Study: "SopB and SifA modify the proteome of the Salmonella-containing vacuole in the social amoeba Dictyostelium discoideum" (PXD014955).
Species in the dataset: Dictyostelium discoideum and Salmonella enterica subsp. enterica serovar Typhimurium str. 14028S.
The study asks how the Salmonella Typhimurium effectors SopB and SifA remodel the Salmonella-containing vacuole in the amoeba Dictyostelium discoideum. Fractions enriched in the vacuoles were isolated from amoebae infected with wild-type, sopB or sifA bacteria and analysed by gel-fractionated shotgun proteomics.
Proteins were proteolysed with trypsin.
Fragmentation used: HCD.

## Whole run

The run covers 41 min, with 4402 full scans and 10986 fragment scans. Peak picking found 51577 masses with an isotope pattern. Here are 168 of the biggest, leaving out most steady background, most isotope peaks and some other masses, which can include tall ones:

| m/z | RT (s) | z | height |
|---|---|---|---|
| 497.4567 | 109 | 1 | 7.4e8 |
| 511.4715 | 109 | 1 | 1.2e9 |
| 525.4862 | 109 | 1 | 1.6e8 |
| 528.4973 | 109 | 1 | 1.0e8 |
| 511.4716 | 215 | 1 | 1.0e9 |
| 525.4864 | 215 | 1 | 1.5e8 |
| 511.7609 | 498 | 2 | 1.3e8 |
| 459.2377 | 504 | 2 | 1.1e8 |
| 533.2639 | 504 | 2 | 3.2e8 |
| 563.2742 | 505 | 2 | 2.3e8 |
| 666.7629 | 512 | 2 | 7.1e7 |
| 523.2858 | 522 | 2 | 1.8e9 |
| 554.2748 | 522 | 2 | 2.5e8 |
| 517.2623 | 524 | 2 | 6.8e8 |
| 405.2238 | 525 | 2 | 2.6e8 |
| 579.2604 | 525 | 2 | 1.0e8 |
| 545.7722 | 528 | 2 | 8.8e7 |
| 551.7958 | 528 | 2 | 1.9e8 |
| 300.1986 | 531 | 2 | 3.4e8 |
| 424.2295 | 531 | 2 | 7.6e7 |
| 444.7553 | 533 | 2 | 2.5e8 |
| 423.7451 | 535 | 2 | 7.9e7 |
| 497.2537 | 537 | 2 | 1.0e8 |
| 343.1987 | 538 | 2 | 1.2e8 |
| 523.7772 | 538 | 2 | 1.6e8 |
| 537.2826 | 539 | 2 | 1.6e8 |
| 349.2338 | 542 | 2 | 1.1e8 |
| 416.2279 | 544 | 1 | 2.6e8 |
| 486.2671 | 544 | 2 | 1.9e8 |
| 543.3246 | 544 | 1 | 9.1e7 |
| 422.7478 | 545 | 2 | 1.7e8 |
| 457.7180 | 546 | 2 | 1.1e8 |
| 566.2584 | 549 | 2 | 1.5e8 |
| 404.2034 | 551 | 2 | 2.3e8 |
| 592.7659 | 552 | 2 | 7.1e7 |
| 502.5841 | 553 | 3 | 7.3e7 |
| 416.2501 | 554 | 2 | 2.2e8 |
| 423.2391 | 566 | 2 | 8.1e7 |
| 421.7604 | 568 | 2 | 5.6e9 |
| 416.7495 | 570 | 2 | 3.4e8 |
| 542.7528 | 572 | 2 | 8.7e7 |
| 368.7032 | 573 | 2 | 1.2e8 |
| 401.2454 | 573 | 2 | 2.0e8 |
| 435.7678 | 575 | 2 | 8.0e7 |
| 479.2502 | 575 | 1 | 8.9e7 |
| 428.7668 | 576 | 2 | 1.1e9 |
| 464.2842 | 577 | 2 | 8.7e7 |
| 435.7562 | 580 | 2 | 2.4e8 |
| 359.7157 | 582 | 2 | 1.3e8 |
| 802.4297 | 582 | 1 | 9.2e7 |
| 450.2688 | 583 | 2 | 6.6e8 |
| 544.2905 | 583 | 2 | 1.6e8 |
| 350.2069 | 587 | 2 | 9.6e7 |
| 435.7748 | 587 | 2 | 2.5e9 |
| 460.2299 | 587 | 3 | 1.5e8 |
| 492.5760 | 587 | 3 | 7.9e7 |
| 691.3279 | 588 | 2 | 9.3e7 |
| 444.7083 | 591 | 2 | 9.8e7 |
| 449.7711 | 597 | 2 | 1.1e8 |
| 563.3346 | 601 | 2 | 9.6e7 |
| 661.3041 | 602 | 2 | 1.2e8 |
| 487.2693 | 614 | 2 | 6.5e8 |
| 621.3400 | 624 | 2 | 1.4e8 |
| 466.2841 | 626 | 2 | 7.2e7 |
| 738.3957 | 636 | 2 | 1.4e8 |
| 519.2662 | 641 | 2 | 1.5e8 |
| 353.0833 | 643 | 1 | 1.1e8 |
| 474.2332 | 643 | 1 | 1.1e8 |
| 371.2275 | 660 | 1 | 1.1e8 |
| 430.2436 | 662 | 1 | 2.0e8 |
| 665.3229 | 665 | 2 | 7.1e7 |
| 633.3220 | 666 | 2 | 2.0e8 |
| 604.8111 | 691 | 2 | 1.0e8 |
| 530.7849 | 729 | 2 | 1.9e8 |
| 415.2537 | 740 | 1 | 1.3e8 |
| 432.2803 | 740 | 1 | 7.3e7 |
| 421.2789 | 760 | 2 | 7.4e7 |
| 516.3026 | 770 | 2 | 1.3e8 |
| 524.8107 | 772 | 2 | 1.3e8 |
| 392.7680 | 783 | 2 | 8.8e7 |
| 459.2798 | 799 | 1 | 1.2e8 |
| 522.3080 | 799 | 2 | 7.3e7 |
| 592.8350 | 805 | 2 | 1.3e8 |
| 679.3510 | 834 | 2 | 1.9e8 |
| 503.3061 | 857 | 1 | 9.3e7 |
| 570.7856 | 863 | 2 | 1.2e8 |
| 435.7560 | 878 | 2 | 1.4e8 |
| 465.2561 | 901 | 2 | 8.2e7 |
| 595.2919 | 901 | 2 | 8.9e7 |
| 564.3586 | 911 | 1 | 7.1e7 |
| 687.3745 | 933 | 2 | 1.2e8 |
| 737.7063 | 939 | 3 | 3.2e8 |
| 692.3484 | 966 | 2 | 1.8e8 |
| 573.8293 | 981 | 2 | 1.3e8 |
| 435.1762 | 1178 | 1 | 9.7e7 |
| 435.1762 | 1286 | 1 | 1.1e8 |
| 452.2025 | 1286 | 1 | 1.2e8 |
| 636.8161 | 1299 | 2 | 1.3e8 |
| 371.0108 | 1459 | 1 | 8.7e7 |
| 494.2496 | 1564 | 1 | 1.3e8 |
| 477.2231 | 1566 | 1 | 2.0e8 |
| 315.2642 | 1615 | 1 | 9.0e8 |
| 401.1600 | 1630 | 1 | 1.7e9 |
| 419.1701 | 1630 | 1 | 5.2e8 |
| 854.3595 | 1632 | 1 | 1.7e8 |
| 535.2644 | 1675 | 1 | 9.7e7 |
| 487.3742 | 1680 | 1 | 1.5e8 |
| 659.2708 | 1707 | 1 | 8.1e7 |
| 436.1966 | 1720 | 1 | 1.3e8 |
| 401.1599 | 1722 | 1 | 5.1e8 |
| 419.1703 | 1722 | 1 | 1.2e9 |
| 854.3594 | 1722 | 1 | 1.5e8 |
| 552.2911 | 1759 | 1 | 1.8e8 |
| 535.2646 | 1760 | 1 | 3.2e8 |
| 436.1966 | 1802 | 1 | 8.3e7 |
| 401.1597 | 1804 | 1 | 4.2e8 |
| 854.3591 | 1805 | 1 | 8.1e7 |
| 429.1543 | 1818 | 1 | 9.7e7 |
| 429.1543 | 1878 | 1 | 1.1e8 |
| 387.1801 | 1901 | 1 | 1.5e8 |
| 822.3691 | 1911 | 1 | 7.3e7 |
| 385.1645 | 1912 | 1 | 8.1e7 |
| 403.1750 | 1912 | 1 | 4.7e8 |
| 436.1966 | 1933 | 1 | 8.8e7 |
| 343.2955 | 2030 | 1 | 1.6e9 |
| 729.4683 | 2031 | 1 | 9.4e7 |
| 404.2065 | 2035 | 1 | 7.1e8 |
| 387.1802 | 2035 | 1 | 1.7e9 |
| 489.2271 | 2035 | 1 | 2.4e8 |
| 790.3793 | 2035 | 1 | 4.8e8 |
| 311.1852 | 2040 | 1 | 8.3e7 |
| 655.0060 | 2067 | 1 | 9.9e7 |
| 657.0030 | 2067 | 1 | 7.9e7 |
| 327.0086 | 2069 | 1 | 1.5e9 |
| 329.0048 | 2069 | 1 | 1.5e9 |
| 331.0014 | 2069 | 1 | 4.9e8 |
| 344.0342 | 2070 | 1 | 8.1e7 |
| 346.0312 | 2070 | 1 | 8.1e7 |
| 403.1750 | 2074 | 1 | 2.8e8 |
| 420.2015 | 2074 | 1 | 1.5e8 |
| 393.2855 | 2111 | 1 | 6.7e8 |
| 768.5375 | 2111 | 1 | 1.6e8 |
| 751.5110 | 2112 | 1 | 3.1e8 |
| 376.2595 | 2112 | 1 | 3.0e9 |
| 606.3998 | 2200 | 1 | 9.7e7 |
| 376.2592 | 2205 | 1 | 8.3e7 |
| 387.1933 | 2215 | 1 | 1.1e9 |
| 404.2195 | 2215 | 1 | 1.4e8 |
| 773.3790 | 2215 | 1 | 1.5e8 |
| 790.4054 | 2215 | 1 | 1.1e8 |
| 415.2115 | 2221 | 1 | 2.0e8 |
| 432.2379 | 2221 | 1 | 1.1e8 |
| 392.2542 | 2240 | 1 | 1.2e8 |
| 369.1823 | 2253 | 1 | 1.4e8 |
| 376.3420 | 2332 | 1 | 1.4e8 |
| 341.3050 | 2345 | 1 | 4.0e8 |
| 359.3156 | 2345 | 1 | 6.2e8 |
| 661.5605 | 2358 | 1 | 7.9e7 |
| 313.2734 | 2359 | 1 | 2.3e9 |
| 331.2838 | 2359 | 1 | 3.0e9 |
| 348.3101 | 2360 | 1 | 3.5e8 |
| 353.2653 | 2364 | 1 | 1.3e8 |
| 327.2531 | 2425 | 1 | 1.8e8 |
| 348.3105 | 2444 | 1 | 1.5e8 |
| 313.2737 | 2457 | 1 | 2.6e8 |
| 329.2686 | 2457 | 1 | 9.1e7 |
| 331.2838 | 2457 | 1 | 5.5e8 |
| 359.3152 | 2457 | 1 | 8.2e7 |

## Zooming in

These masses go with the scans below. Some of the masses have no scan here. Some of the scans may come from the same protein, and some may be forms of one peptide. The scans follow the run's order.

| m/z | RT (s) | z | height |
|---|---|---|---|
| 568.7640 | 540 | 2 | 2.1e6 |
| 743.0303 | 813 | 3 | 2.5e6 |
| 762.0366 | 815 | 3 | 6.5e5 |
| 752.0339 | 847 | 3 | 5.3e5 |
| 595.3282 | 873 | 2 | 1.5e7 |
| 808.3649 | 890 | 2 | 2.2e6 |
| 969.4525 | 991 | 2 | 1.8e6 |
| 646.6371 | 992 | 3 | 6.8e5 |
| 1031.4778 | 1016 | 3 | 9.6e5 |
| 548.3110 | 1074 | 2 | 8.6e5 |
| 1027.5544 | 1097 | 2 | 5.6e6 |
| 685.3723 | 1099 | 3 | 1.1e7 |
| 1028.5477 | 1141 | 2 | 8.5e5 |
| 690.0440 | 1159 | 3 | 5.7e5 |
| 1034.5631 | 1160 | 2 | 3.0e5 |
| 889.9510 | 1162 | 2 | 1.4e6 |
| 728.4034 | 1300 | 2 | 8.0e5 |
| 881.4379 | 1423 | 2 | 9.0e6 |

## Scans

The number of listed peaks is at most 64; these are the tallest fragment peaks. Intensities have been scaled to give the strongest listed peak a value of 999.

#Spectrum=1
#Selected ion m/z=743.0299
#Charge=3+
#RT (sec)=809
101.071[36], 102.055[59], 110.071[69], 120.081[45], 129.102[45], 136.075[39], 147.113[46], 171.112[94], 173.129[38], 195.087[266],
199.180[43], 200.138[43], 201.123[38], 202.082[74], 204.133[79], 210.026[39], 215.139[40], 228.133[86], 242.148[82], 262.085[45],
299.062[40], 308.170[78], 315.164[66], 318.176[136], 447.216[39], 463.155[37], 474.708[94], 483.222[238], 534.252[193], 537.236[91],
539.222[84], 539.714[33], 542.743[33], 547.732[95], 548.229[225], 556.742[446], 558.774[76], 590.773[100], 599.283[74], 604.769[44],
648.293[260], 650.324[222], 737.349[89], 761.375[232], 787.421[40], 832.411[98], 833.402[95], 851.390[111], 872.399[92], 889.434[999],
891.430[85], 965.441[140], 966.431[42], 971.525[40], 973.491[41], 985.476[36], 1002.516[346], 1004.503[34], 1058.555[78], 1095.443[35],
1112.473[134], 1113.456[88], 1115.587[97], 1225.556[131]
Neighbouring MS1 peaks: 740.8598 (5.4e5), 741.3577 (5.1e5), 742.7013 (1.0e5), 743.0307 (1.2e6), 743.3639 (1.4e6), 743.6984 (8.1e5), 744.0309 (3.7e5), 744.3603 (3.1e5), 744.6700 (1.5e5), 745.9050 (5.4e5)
Annotation:
imm. E: 102.055
imm. H: 110.071
y1-H2O: 129.102
y1: 147.113
int(IG): 171.112
int(IS-CO): 173.129
b2: 195.087
int(NI-CO): 200.138
int(IS): 201.123
int(SN): 202.082
y2: 204.133
int(NI): 228.133
int(IGA): 242.148
int(NM(+15.99)): 262.085
b3: 308.170
int(NIS): 315.164
y3: 318.176
y4: 447.216
int(SNNM(+15.99)): 463.155
b9-NH3^2+: 474.708
b9^2+: 483.222
y5: 534.252
b5: 537.236
b10-H2O^2+: 547.732
b10-NH3^2+: 548.229
b10^2+: 556.742
b11-NH3^2+: 604.769
y6: 648.293
b6: 650.324
b7: 737.349
y7: 761.375
y8: 832.411
b8: 851.390
y9-NH3: 872.399
y9: 889.434
b9: 965.441
y10: 1002.516
b10-NH3: 1095.443
b10: 1112.473
y11: 1115.587
b11: 1225.556
Call: GHLDNISNNM(+15.99)LIGAINSENGK - confident, 99%
Source protein: Probable aconitate hydratase, mitochondrial (aco2, Q54XS2)

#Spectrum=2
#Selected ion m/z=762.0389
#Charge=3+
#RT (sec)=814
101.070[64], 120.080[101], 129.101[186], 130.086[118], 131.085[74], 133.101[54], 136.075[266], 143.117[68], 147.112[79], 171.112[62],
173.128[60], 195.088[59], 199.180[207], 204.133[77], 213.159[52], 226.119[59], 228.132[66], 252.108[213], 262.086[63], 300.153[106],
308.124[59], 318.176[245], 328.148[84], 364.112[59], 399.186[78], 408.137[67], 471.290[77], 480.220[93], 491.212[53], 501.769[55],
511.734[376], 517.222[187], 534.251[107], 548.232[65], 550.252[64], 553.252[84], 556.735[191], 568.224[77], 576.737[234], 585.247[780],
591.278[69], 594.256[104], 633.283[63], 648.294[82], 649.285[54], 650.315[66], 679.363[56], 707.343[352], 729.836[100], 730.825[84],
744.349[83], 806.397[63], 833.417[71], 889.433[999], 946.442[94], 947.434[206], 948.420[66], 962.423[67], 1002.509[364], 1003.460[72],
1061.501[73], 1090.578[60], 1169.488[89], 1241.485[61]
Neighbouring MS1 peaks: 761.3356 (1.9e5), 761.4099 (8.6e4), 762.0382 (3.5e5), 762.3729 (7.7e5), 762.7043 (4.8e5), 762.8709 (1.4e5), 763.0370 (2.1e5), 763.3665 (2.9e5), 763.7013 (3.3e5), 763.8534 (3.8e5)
Annotation:
y1-H2O: 129.101
y1-NH3: 130.086
int(IG-CO): 143.117
y1: 147.112
int(IG): 171.112
y2: 204.133
int(NI): 228.132
b2: 252.108
int(NM(+15.99)): 262.086
y3: 318.176
b4: 480.220
y10^2+: 501.769
b9^2+: 511.734
y5-NH3: 517.222
y5: 534.251
b10-NH3^2+: 576.737
b10^2+: 585.247
b5: 594.256
b11-NH3^2+: 633.283
y6: 648.294
b6: 707.343
y7-NH3: 744.349
y9: 889.433
y10: 1002.509
b10: 1169.488
Call: (+57.02)-GHLDNISNNM(+15.99)LIGAINSENGK - tentative, 40%; else GH(+57.02)LDNISNNM(+15.99)LIGAINSENGK - doubtful, 25%
Source protein: Probable aconitate hydratase, mitochondrial (aco2, Q54XS2), if the peptide is right

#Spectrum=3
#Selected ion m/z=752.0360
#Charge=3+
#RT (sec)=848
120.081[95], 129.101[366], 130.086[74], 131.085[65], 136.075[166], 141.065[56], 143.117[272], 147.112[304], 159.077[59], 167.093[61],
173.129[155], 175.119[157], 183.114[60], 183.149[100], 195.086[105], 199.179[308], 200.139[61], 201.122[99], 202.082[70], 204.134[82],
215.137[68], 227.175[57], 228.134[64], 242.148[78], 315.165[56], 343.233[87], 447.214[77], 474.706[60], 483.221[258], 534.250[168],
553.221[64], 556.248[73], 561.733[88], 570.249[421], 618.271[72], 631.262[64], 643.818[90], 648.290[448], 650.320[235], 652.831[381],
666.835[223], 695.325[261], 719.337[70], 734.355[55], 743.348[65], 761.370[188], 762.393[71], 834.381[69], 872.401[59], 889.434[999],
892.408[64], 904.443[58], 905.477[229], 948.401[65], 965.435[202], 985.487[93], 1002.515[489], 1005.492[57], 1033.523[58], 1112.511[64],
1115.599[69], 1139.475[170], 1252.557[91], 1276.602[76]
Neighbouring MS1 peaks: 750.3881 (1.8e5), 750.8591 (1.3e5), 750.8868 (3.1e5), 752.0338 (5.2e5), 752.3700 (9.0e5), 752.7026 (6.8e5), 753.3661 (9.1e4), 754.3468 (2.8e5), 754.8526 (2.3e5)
Annotation: nothing assigned
Call: none found

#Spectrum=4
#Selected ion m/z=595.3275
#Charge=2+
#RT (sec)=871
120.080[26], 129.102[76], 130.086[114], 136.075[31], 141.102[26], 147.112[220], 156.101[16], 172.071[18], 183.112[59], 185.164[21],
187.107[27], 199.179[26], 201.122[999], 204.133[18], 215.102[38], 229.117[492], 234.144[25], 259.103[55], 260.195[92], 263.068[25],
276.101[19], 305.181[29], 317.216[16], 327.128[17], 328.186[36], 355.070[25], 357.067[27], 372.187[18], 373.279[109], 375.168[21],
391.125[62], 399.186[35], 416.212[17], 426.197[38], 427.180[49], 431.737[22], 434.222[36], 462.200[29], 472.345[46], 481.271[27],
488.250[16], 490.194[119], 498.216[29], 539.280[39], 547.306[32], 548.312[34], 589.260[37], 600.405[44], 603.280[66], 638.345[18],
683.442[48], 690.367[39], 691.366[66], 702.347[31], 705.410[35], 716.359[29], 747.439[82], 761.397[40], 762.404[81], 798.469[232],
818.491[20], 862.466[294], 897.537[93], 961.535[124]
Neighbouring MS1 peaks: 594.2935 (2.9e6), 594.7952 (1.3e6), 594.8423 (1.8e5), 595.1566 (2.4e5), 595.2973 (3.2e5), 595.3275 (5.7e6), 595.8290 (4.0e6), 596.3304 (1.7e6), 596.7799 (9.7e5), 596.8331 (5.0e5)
Annotation:
y1-H2O: 129.102
y1-NH3: 130.086
y1: 147.112
int(VD-CO): 187.107
a2: 201.122
int(VD): 215.102
b2: 229.117
y2: 260.195
int(DM(+15.99)): 263.068
int(M(+15.99)Q): 276.101
b3: 328.186
y3: 373.279
int(M(+15.99)QV): 375.168
int(DM(+15.99)Q): 391.125
y7^2+: 431.737
y4: 472.345
y8^2+: 481.271
int(M(+15.99)QVL): 488.250
int(VDM(+15.99)Q): 490.194
y5: 600.405
y6-CH4SO: 683.442
y6: 747.439
y7-CH4SO: 798.469
y7: 862.466
y8-CH4SO: 897.537
y8: 961.535
Call: DLVDM(+15.99)QVLIK - confident, 99%
Source protein: Probable aconitate hydratase, mitochondrial (aco2, Q54XS2)

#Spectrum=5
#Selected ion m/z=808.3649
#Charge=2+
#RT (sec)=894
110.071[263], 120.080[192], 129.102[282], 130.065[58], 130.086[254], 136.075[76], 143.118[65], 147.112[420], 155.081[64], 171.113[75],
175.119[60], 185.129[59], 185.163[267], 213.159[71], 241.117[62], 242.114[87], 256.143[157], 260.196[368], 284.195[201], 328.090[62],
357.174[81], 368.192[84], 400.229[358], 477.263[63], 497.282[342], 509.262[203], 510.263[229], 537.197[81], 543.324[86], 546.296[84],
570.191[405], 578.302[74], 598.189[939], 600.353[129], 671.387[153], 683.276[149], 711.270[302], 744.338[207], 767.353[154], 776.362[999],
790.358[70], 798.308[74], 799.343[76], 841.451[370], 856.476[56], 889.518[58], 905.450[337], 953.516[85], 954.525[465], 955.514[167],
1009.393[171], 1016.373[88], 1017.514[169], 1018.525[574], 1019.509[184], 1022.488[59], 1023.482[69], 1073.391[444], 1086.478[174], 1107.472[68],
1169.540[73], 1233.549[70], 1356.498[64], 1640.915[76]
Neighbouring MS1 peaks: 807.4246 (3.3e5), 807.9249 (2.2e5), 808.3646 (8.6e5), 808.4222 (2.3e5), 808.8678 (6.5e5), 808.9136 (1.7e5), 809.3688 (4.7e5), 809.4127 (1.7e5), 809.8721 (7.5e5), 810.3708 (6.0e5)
Annotation:
imm. H: 110.071
y1-H2O: 129.102
y1-NH3: 130.086
y1: 147.112
y2: 260.196
b3-H2O: 328.090
b10^2+: 537.197
y4: 543.324
y10-CH4SO^2+: 546.296
a5: 570.191
y10^2+: 578.302
b5: 598.189
y5: 600.353
y6: 671.387
a6: 683.276
b6: 711.270
precursor-CH4SO^2+: 776.362
b7: 798.308
precursor-H2O^2+: 799.343
y8-CH4SO: 841.451
y8: 905.450
b10-CH4SO: 1009.393
b9: 1016.373
y9: 1018.525
b10: 1073.391
Call: C(+39.99)TTDHISM(+15.99)AGPWLK - leaning, 70%
Source protein: Probable aconitate hydratase, mitochondrial (aco2, Q54XS2), if the peptide is right

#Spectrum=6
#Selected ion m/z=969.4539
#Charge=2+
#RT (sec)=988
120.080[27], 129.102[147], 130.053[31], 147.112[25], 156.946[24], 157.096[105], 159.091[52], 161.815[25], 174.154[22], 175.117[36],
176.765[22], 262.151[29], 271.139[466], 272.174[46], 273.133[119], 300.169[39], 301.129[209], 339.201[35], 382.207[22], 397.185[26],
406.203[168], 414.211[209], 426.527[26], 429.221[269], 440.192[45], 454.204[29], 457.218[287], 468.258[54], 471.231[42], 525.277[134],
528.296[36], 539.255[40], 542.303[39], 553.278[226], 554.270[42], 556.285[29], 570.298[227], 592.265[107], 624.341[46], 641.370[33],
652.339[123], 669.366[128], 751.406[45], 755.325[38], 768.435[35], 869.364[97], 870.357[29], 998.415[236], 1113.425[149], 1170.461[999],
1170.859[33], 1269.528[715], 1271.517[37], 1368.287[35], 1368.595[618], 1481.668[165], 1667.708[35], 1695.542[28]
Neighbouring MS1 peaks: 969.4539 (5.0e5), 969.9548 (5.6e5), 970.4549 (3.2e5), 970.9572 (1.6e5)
Annotation:
a2: 129.102
b2: 157.096
imm. W: 159.091
y1: 175.117
y2: 262.151
b3: 271.139
int(WI-CO): 272.174
int(NW-CO): 273.133
int(WI): 300.169
int(NW): 301.129
y4: 406.203
int(NWI): 414.211
a4: 429.221
b4-NH3: 440.192
b4: 457.218
a5: 542.303
b5-NH3: 553.278
b5: 570.298
y6: 592.265
a6: 641.370
b6-NH3: 652.339
b6: 669.366
b7-NH3: 751.406
y7: 755.325
b7: 768.435
y8: 869.364
y9: 998.415
y10: 1113.425
y11: 1170.461
y12: 1269.528
y13: 1368.595
y14: 1481.668
Call: GVNWIVVGDENYGEGSSR - confident, 99%
Source protein: Probable aconitate hydratase, mitochondrial (aco2, Q54XS2)

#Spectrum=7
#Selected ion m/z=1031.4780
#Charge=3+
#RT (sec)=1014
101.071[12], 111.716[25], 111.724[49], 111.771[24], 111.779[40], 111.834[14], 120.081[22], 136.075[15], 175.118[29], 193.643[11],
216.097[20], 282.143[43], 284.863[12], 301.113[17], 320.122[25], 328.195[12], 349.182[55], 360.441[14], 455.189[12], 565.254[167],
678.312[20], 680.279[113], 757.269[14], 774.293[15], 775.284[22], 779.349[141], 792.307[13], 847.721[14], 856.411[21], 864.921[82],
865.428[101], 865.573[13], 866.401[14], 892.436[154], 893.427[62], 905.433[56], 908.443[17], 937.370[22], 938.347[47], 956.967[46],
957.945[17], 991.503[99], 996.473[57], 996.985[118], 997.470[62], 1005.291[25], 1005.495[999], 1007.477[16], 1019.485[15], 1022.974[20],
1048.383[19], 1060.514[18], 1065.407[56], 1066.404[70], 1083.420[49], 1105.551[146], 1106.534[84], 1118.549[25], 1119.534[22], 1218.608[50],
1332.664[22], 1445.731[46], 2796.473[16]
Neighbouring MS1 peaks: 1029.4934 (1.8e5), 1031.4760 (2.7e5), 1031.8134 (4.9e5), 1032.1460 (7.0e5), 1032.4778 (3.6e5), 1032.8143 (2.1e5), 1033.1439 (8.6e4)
Annotation:
imm. Q: 101.071
imm. F: 120.081
imm. Y: 136.075
y1: 175.118
int(NT): 216.097
int(PPS): 282.143
int(GEN): 301.113
b3: 320.122
y3: 349.182
y5: 565.254
y6: 680.279
b8-H2O: 774.293
b8-NH3: 775.284
y7: 779.349
b8: 792.307
y16-NH3^2+: 856.411
y16^2+: 864.921
y16^2+ isotope: 865.428
y8: 892.436
y17^2+: 908.443
b9-H2O: 937.370
b9-NH3: 938.347
y18^2+: 956.967
y9: 991.503
y19-H2O^2+: 996.473
y19-NH3^2+: 996.985
y19^2+: 1005.495
y20-H2O^2+: 1060.514
b10-H2O: 1065.407
b10-NH3: 1066.404
b10: 1083.420
y10: 1105.551
y12: 1332.664
Call: GFDAGENTYQPPSPNGQNINVIVDSESSR - confident, 99%
Source protein: Probable aconitate hydratase, mitochondrial (aco2, Q54XS2)

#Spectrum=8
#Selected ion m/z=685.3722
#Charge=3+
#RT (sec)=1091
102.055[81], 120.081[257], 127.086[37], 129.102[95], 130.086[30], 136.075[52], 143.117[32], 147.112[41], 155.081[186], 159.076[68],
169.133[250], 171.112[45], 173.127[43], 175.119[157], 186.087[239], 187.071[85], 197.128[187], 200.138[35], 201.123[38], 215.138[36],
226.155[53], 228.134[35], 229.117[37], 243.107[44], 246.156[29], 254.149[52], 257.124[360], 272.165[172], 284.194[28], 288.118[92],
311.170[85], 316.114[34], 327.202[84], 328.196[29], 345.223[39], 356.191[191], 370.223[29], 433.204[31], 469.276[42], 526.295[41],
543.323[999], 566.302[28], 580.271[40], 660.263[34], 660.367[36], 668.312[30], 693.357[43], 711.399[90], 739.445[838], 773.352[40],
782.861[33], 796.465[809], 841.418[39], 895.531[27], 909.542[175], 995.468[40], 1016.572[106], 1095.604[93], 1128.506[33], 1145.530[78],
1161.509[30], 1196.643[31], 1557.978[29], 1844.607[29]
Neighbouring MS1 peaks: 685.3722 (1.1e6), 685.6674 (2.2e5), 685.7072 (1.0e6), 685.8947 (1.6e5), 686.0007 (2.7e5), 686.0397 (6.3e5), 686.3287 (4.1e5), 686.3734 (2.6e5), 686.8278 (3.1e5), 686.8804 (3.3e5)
Annotation:
imm. E: 102.055
imm. F: 120.081
int(GP-CO): 127.086
int(AV-CO): 143.117
int(GP): 155.081
int(TG): 159.076
int(PV-CO): 169.133
int(AV): 171.112
int(TV-CO): 173.127
y1: 175.119
b2: 186.087
int(GE): 187.071
int(PV): 197.128
int(LN-CO): 200.138
int(TV): 201.123
int(LN): 228.134
int(NQ): 243.107
y2: 246.156
int(GPV): 254.149
b3: 257.124
y5^2+: 272.165
int(AVL): 284.194
int(TGE): 288.118
int(VLN): 327.202
y3-NH3: 328.196
y3: 345.223
b4: 356.191
y7^2+: 370.223
b5: 469.276
y5-NH3: 526.295
y5: 543.323
b7-H2O: 693.357
y7: 739.445
y8: 796.465
b8-NH3: 841.418
y9: 909.542
y11: 1095.604
Call: ANAVLNQFTGEIGPVPTVAR - confident, 99%
Source protein: Probable aconitate hydratase, mitochondrial (aco2, Q54XS2)

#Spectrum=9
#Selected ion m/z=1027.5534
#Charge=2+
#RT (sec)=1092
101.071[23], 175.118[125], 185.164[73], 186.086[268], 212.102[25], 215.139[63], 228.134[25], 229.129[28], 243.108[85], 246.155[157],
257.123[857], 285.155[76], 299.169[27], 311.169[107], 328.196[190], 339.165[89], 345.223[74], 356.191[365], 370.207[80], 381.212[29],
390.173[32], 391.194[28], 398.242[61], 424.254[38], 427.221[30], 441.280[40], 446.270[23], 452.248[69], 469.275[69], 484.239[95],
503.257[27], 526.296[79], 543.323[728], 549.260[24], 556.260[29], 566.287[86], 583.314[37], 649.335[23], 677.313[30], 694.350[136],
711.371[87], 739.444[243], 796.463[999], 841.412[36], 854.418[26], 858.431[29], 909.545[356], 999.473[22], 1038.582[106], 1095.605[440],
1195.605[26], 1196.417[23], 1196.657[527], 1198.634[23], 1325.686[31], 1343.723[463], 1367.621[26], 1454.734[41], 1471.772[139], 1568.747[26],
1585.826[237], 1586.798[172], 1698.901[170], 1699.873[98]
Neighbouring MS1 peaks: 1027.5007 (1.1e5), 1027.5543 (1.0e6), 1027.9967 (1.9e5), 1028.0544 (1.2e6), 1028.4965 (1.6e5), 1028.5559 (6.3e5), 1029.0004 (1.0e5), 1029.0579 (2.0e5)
Same neutral mass as scan 8, in a different charge state and at about the same time. Shared peaks include scan 8's y1, y2, y3, y5, y7, y8, y9 and y11.
Annotation:
imm. Q: 101.071
y1: 175.118
b2: 186.086
int(LN): 228.134
a3: 229.129
int(NQ): 243.108
y2: 246.155
b3: 257.123
int(NAV): 285.155
y3-NH3: 328.196
b4-NH3: 339.165
y3: 345.223
b4: 356.191
int(NQF): 390.173
a5: 441.280
y4: 446.270
b5-NH3: 452.248
b5: 469.275
int(LNQF): 503.257
y5-NH3: 526.296
y5: 543.323
b6-NH3: 566.287
b6: 583.314
b7-NH3: 694.350
b7: 711.371
y7: 739.444
y8: 796.463
b8-NH3: 841.412
y9: 909.545
y10: 1038.582
y11: 1095.605
y12: 1196.657
y13: 1343.723
y14: 1471.772
y15: 1585.826
y16: 1698.901
Call: ANAVLNQFTGEIGPVPTVAR - confident, 99%
Source protein: Probable aconitate hydratase, mitochondrial (aco2, Q54XS2)

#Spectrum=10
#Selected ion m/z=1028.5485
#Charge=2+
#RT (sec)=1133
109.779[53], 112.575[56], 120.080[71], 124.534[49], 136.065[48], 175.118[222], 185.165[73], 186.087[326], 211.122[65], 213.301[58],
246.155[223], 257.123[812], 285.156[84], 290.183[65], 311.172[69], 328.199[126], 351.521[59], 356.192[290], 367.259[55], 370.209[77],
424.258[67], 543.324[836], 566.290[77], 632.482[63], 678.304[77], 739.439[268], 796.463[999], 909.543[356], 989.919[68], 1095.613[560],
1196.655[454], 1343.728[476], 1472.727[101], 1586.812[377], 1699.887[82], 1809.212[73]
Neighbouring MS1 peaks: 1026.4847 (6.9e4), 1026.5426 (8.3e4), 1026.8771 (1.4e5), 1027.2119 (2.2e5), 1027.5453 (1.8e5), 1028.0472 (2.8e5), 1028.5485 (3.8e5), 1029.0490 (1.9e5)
Annotation:
imm. F: 120.080
y1: 175.118
b2: 186.087
y2: 246.155
b3: 257.123
int(NAV): 285.156
y3-NH3: 328.199
b4: 356.192
y5: 543.324
b6-H2O: 566.290
y7: 739.439
y8: 796.463
y9: 909.543
y11: 1095.613
y12: 1196.655
y13: 1343.728
y15: 1586.812
y16: 1699.887
Call: ANAVLN(+0.98)QFTGEIGPVPTVAR as its M+1 isotope - leaning, 75%; else ANAVLNQ(+0.98)FTGEIGPVPTVAR as its M+1 isotope - doubtful, 15%
Source protein: Probable aconitate hydratase, mitochondrial (aco2, Q54XS2)

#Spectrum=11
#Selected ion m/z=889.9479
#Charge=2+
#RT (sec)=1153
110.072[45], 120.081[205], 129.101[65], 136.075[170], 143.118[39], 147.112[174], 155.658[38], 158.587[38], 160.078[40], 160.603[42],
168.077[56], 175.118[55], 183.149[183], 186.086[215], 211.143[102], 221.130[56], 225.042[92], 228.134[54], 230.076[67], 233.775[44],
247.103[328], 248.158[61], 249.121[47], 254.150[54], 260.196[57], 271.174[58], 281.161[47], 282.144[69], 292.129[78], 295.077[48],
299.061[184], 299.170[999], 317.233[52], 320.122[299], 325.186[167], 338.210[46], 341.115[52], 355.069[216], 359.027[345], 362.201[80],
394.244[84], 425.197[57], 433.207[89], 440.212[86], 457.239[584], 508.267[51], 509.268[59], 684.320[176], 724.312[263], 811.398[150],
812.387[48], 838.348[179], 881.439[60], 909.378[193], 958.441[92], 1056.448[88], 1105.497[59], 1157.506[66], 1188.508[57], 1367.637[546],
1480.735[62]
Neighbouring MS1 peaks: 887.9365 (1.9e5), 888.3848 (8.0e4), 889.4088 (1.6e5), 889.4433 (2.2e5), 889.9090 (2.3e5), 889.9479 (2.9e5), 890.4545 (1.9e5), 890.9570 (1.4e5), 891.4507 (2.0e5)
Annotation:
imm. F: 120.081
y1-H2O: 129.101
imm. Y: 136.075
y1: 147.112
b2-H2O: 168.077
int(LP-CO): 183.149
b2: 186.086
int(LP): 211.143
int(TF): 249.121
a3: 271.174
b3-H2O: 281.161
b3-NH3: 282.144
b3: 299.170
b4-H2O: 394.244
y3: 425.197
y12^2+: 684.320
y6: 724.312
y7: 838.348
precursor-NH3^2+: 881.439
y8: 909.378
y9: 1056.448
y10: 1157.506
y12: 1367.637
y13: 1480.735
Call: QGILPLTFANPSDYDK - confident, 99%
Source protein: Probable aconitate hydratase, mitochondrial (aco2, Q54XS2)

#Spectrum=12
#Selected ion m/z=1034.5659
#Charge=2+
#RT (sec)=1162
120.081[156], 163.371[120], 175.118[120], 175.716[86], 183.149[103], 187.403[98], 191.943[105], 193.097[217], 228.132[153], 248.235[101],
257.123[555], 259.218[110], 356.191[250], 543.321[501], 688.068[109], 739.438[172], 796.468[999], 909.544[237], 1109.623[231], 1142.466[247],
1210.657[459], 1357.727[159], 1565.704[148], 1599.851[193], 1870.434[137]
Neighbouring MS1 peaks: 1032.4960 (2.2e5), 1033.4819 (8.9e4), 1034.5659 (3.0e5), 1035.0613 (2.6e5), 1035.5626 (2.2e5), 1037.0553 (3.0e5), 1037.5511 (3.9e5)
Against scan 8, the neutral mass is about 14.02 Da heavier. Shared peaks include that scan's b3, b4, y1, y5, y7, y8 and y9. Shifted by that mass: scan 8's y11 to 1109.623.
Annotation:
imm. F: 120.081
y1: 175.118
int(LN): 228.132
b3: 257.123
b4: 356.191
y5: 543.321
y7: 739.438
y8: 796.468
y9: 909.544
y11: 1109.623
y12: 1210.657
y13: 1357.727
y15: 1599.851
Call: ANAVLNQFTGE(+14.02)IGPVPTVAR - fairly confident, 90%
Source protein: Probable aconitate hydratase, mitochondrial (aco2, Q54XS2)

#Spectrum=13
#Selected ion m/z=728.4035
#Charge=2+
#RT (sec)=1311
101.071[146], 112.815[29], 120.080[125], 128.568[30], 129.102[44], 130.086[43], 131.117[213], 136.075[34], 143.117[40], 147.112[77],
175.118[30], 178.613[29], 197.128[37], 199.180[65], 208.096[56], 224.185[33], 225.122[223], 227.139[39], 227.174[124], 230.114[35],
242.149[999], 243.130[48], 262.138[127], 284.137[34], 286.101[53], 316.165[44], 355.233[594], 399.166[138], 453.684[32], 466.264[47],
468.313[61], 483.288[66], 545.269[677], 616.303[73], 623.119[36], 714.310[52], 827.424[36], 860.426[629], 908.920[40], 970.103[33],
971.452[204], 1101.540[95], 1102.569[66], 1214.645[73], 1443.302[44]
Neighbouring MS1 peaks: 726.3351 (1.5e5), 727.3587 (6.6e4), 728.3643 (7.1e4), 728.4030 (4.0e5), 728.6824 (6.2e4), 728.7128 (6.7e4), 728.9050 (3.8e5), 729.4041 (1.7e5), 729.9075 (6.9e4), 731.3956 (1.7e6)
Annotation:
imm. Q: 101.071
imm. F: 120.080
y1-H2O: 129.102
y1-NH3: 130.086
y1: 147.112
int(LL-CO): 199.180
b2-NH3: 225.122
int(LL): 227.174
b2: 242.149
y2: 262.138
int(PW): 284.137
int(PFA): 316.165
b3: 355.233
int(PWD): 399.166
b4: 468.313
int(QLLQ): 483.288
y4: 545.269
y5: 616.303
y7: 860.426
y8-NH3: 971.452
y10: 1214.645
Call: LQLLQPFAPWDK - confident, 99%
Source protein: Probable aconitate hydratase, mitochondrial (aco2, Q54XS2)

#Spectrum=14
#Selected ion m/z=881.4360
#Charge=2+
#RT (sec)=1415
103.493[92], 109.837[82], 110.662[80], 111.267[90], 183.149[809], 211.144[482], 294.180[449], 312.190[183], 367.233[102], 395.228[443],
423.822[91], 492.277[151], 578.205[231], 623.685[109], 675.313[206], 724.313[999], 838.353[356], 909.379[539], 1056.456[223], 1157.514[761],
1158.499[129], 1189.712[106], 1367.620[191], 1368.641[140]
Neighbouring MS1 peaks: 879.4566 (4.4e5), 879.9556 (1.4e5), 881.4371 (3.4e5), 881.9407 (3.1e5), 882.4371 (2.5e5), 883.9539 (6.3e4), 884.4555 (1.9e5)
Compared with scan 11, the neutral mass is about 17.02 Da lighter. Recurring here: that scan's y6, y7, y8, y9, y10 and y12.
Annotation:
int(LP-CO): 183.149
int(LP): 211.144
int(PLT-H2O): 294.180
int(PLT): 312.190
a4: 367.233
b4: 395.228
b5: 492.277
int(PSDYD): 578.205
y12-H2O^2+: 675.313
y6: 724.313
y7: 838.353
y8: 909.379
y9: 1056.456
y10: 1157.514
y12: 1367.620
Call: (-17.03)-QGILPLTFANPSDYDK - fairly confident, 90%
Source protein: Probable aconitate hydratase, mitochondrial (aco2, Q54XS2)

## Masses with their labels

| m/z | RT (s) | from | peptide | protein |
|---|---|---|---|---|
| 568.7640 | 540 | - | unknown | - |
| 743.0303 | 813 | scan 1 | GHLDNISNNM(+15.99)LIGAINSENGK | aco2 |
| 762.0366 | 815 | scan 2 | (+57.02)-GHLDNISNNM(+15.99)LIGAINSENGK (only a guess) | aco2, if the peptide is right |
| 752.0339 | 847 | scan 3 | unknown | - |
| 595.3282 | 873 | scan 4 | DLVDM(+15.99)QVLIK | aco2 |
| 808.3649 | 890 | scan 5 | C(+39.99)TTDHISM(+15.99)AGPWLK (uncertain) | aco2, if the peptide is right |
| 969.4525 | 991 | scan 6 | GVNWIVVGDENYGEGSSR | aco2 |
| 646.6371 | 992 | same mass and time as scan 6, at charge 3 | GVNWIVVGDENYGEGSSR | aco2 |
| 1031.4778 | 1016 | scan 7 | GFDAGENTYQPPSPNGQNINVIVDSESSR | aco2 |
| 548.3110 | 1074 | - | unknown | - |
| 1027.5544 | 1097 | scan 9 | ANAVLNQFTGEIGPVPTVAR | aco2 |
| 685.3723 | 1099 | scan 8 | ANAVLNQFTGEIGPVPTVAR | aco2 |
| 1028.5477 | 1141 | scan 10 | ANAVLN(+0.98)QFTGEIGPVPTVAR as its M+1 isotope (uncertain) | aco2 |
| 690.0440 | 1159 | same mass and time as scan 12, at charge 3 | ANAVLNQFTGE(+14.02)IGPVPTVAR | aco2 |
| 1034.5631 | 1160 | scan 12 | ANAVLNQFTGE(+14.02)IGPVPTVAR | aco2 |
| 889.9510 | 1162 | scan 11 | QGILPLTFANPSDYDK | aco2 |
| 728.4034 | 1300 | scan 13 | LQLLQPFAPWDK | aco2 |
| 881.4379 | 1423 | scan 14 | (-17.03)-QGILPLTFANPSDYDK | aco2 |

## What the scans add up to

- Scans 1, 4, 6, 7, 8, 9, 10, 11, 12, 13 and 14: 7 peptides of Probable aconitate hydratase, mitochondrial (aco2, Q54XS2). These scans cover residues 523-563, 565-574, 595-635, 641-658 and 689-704 of its 771 residues. Scans 2 and 5 may belong here too.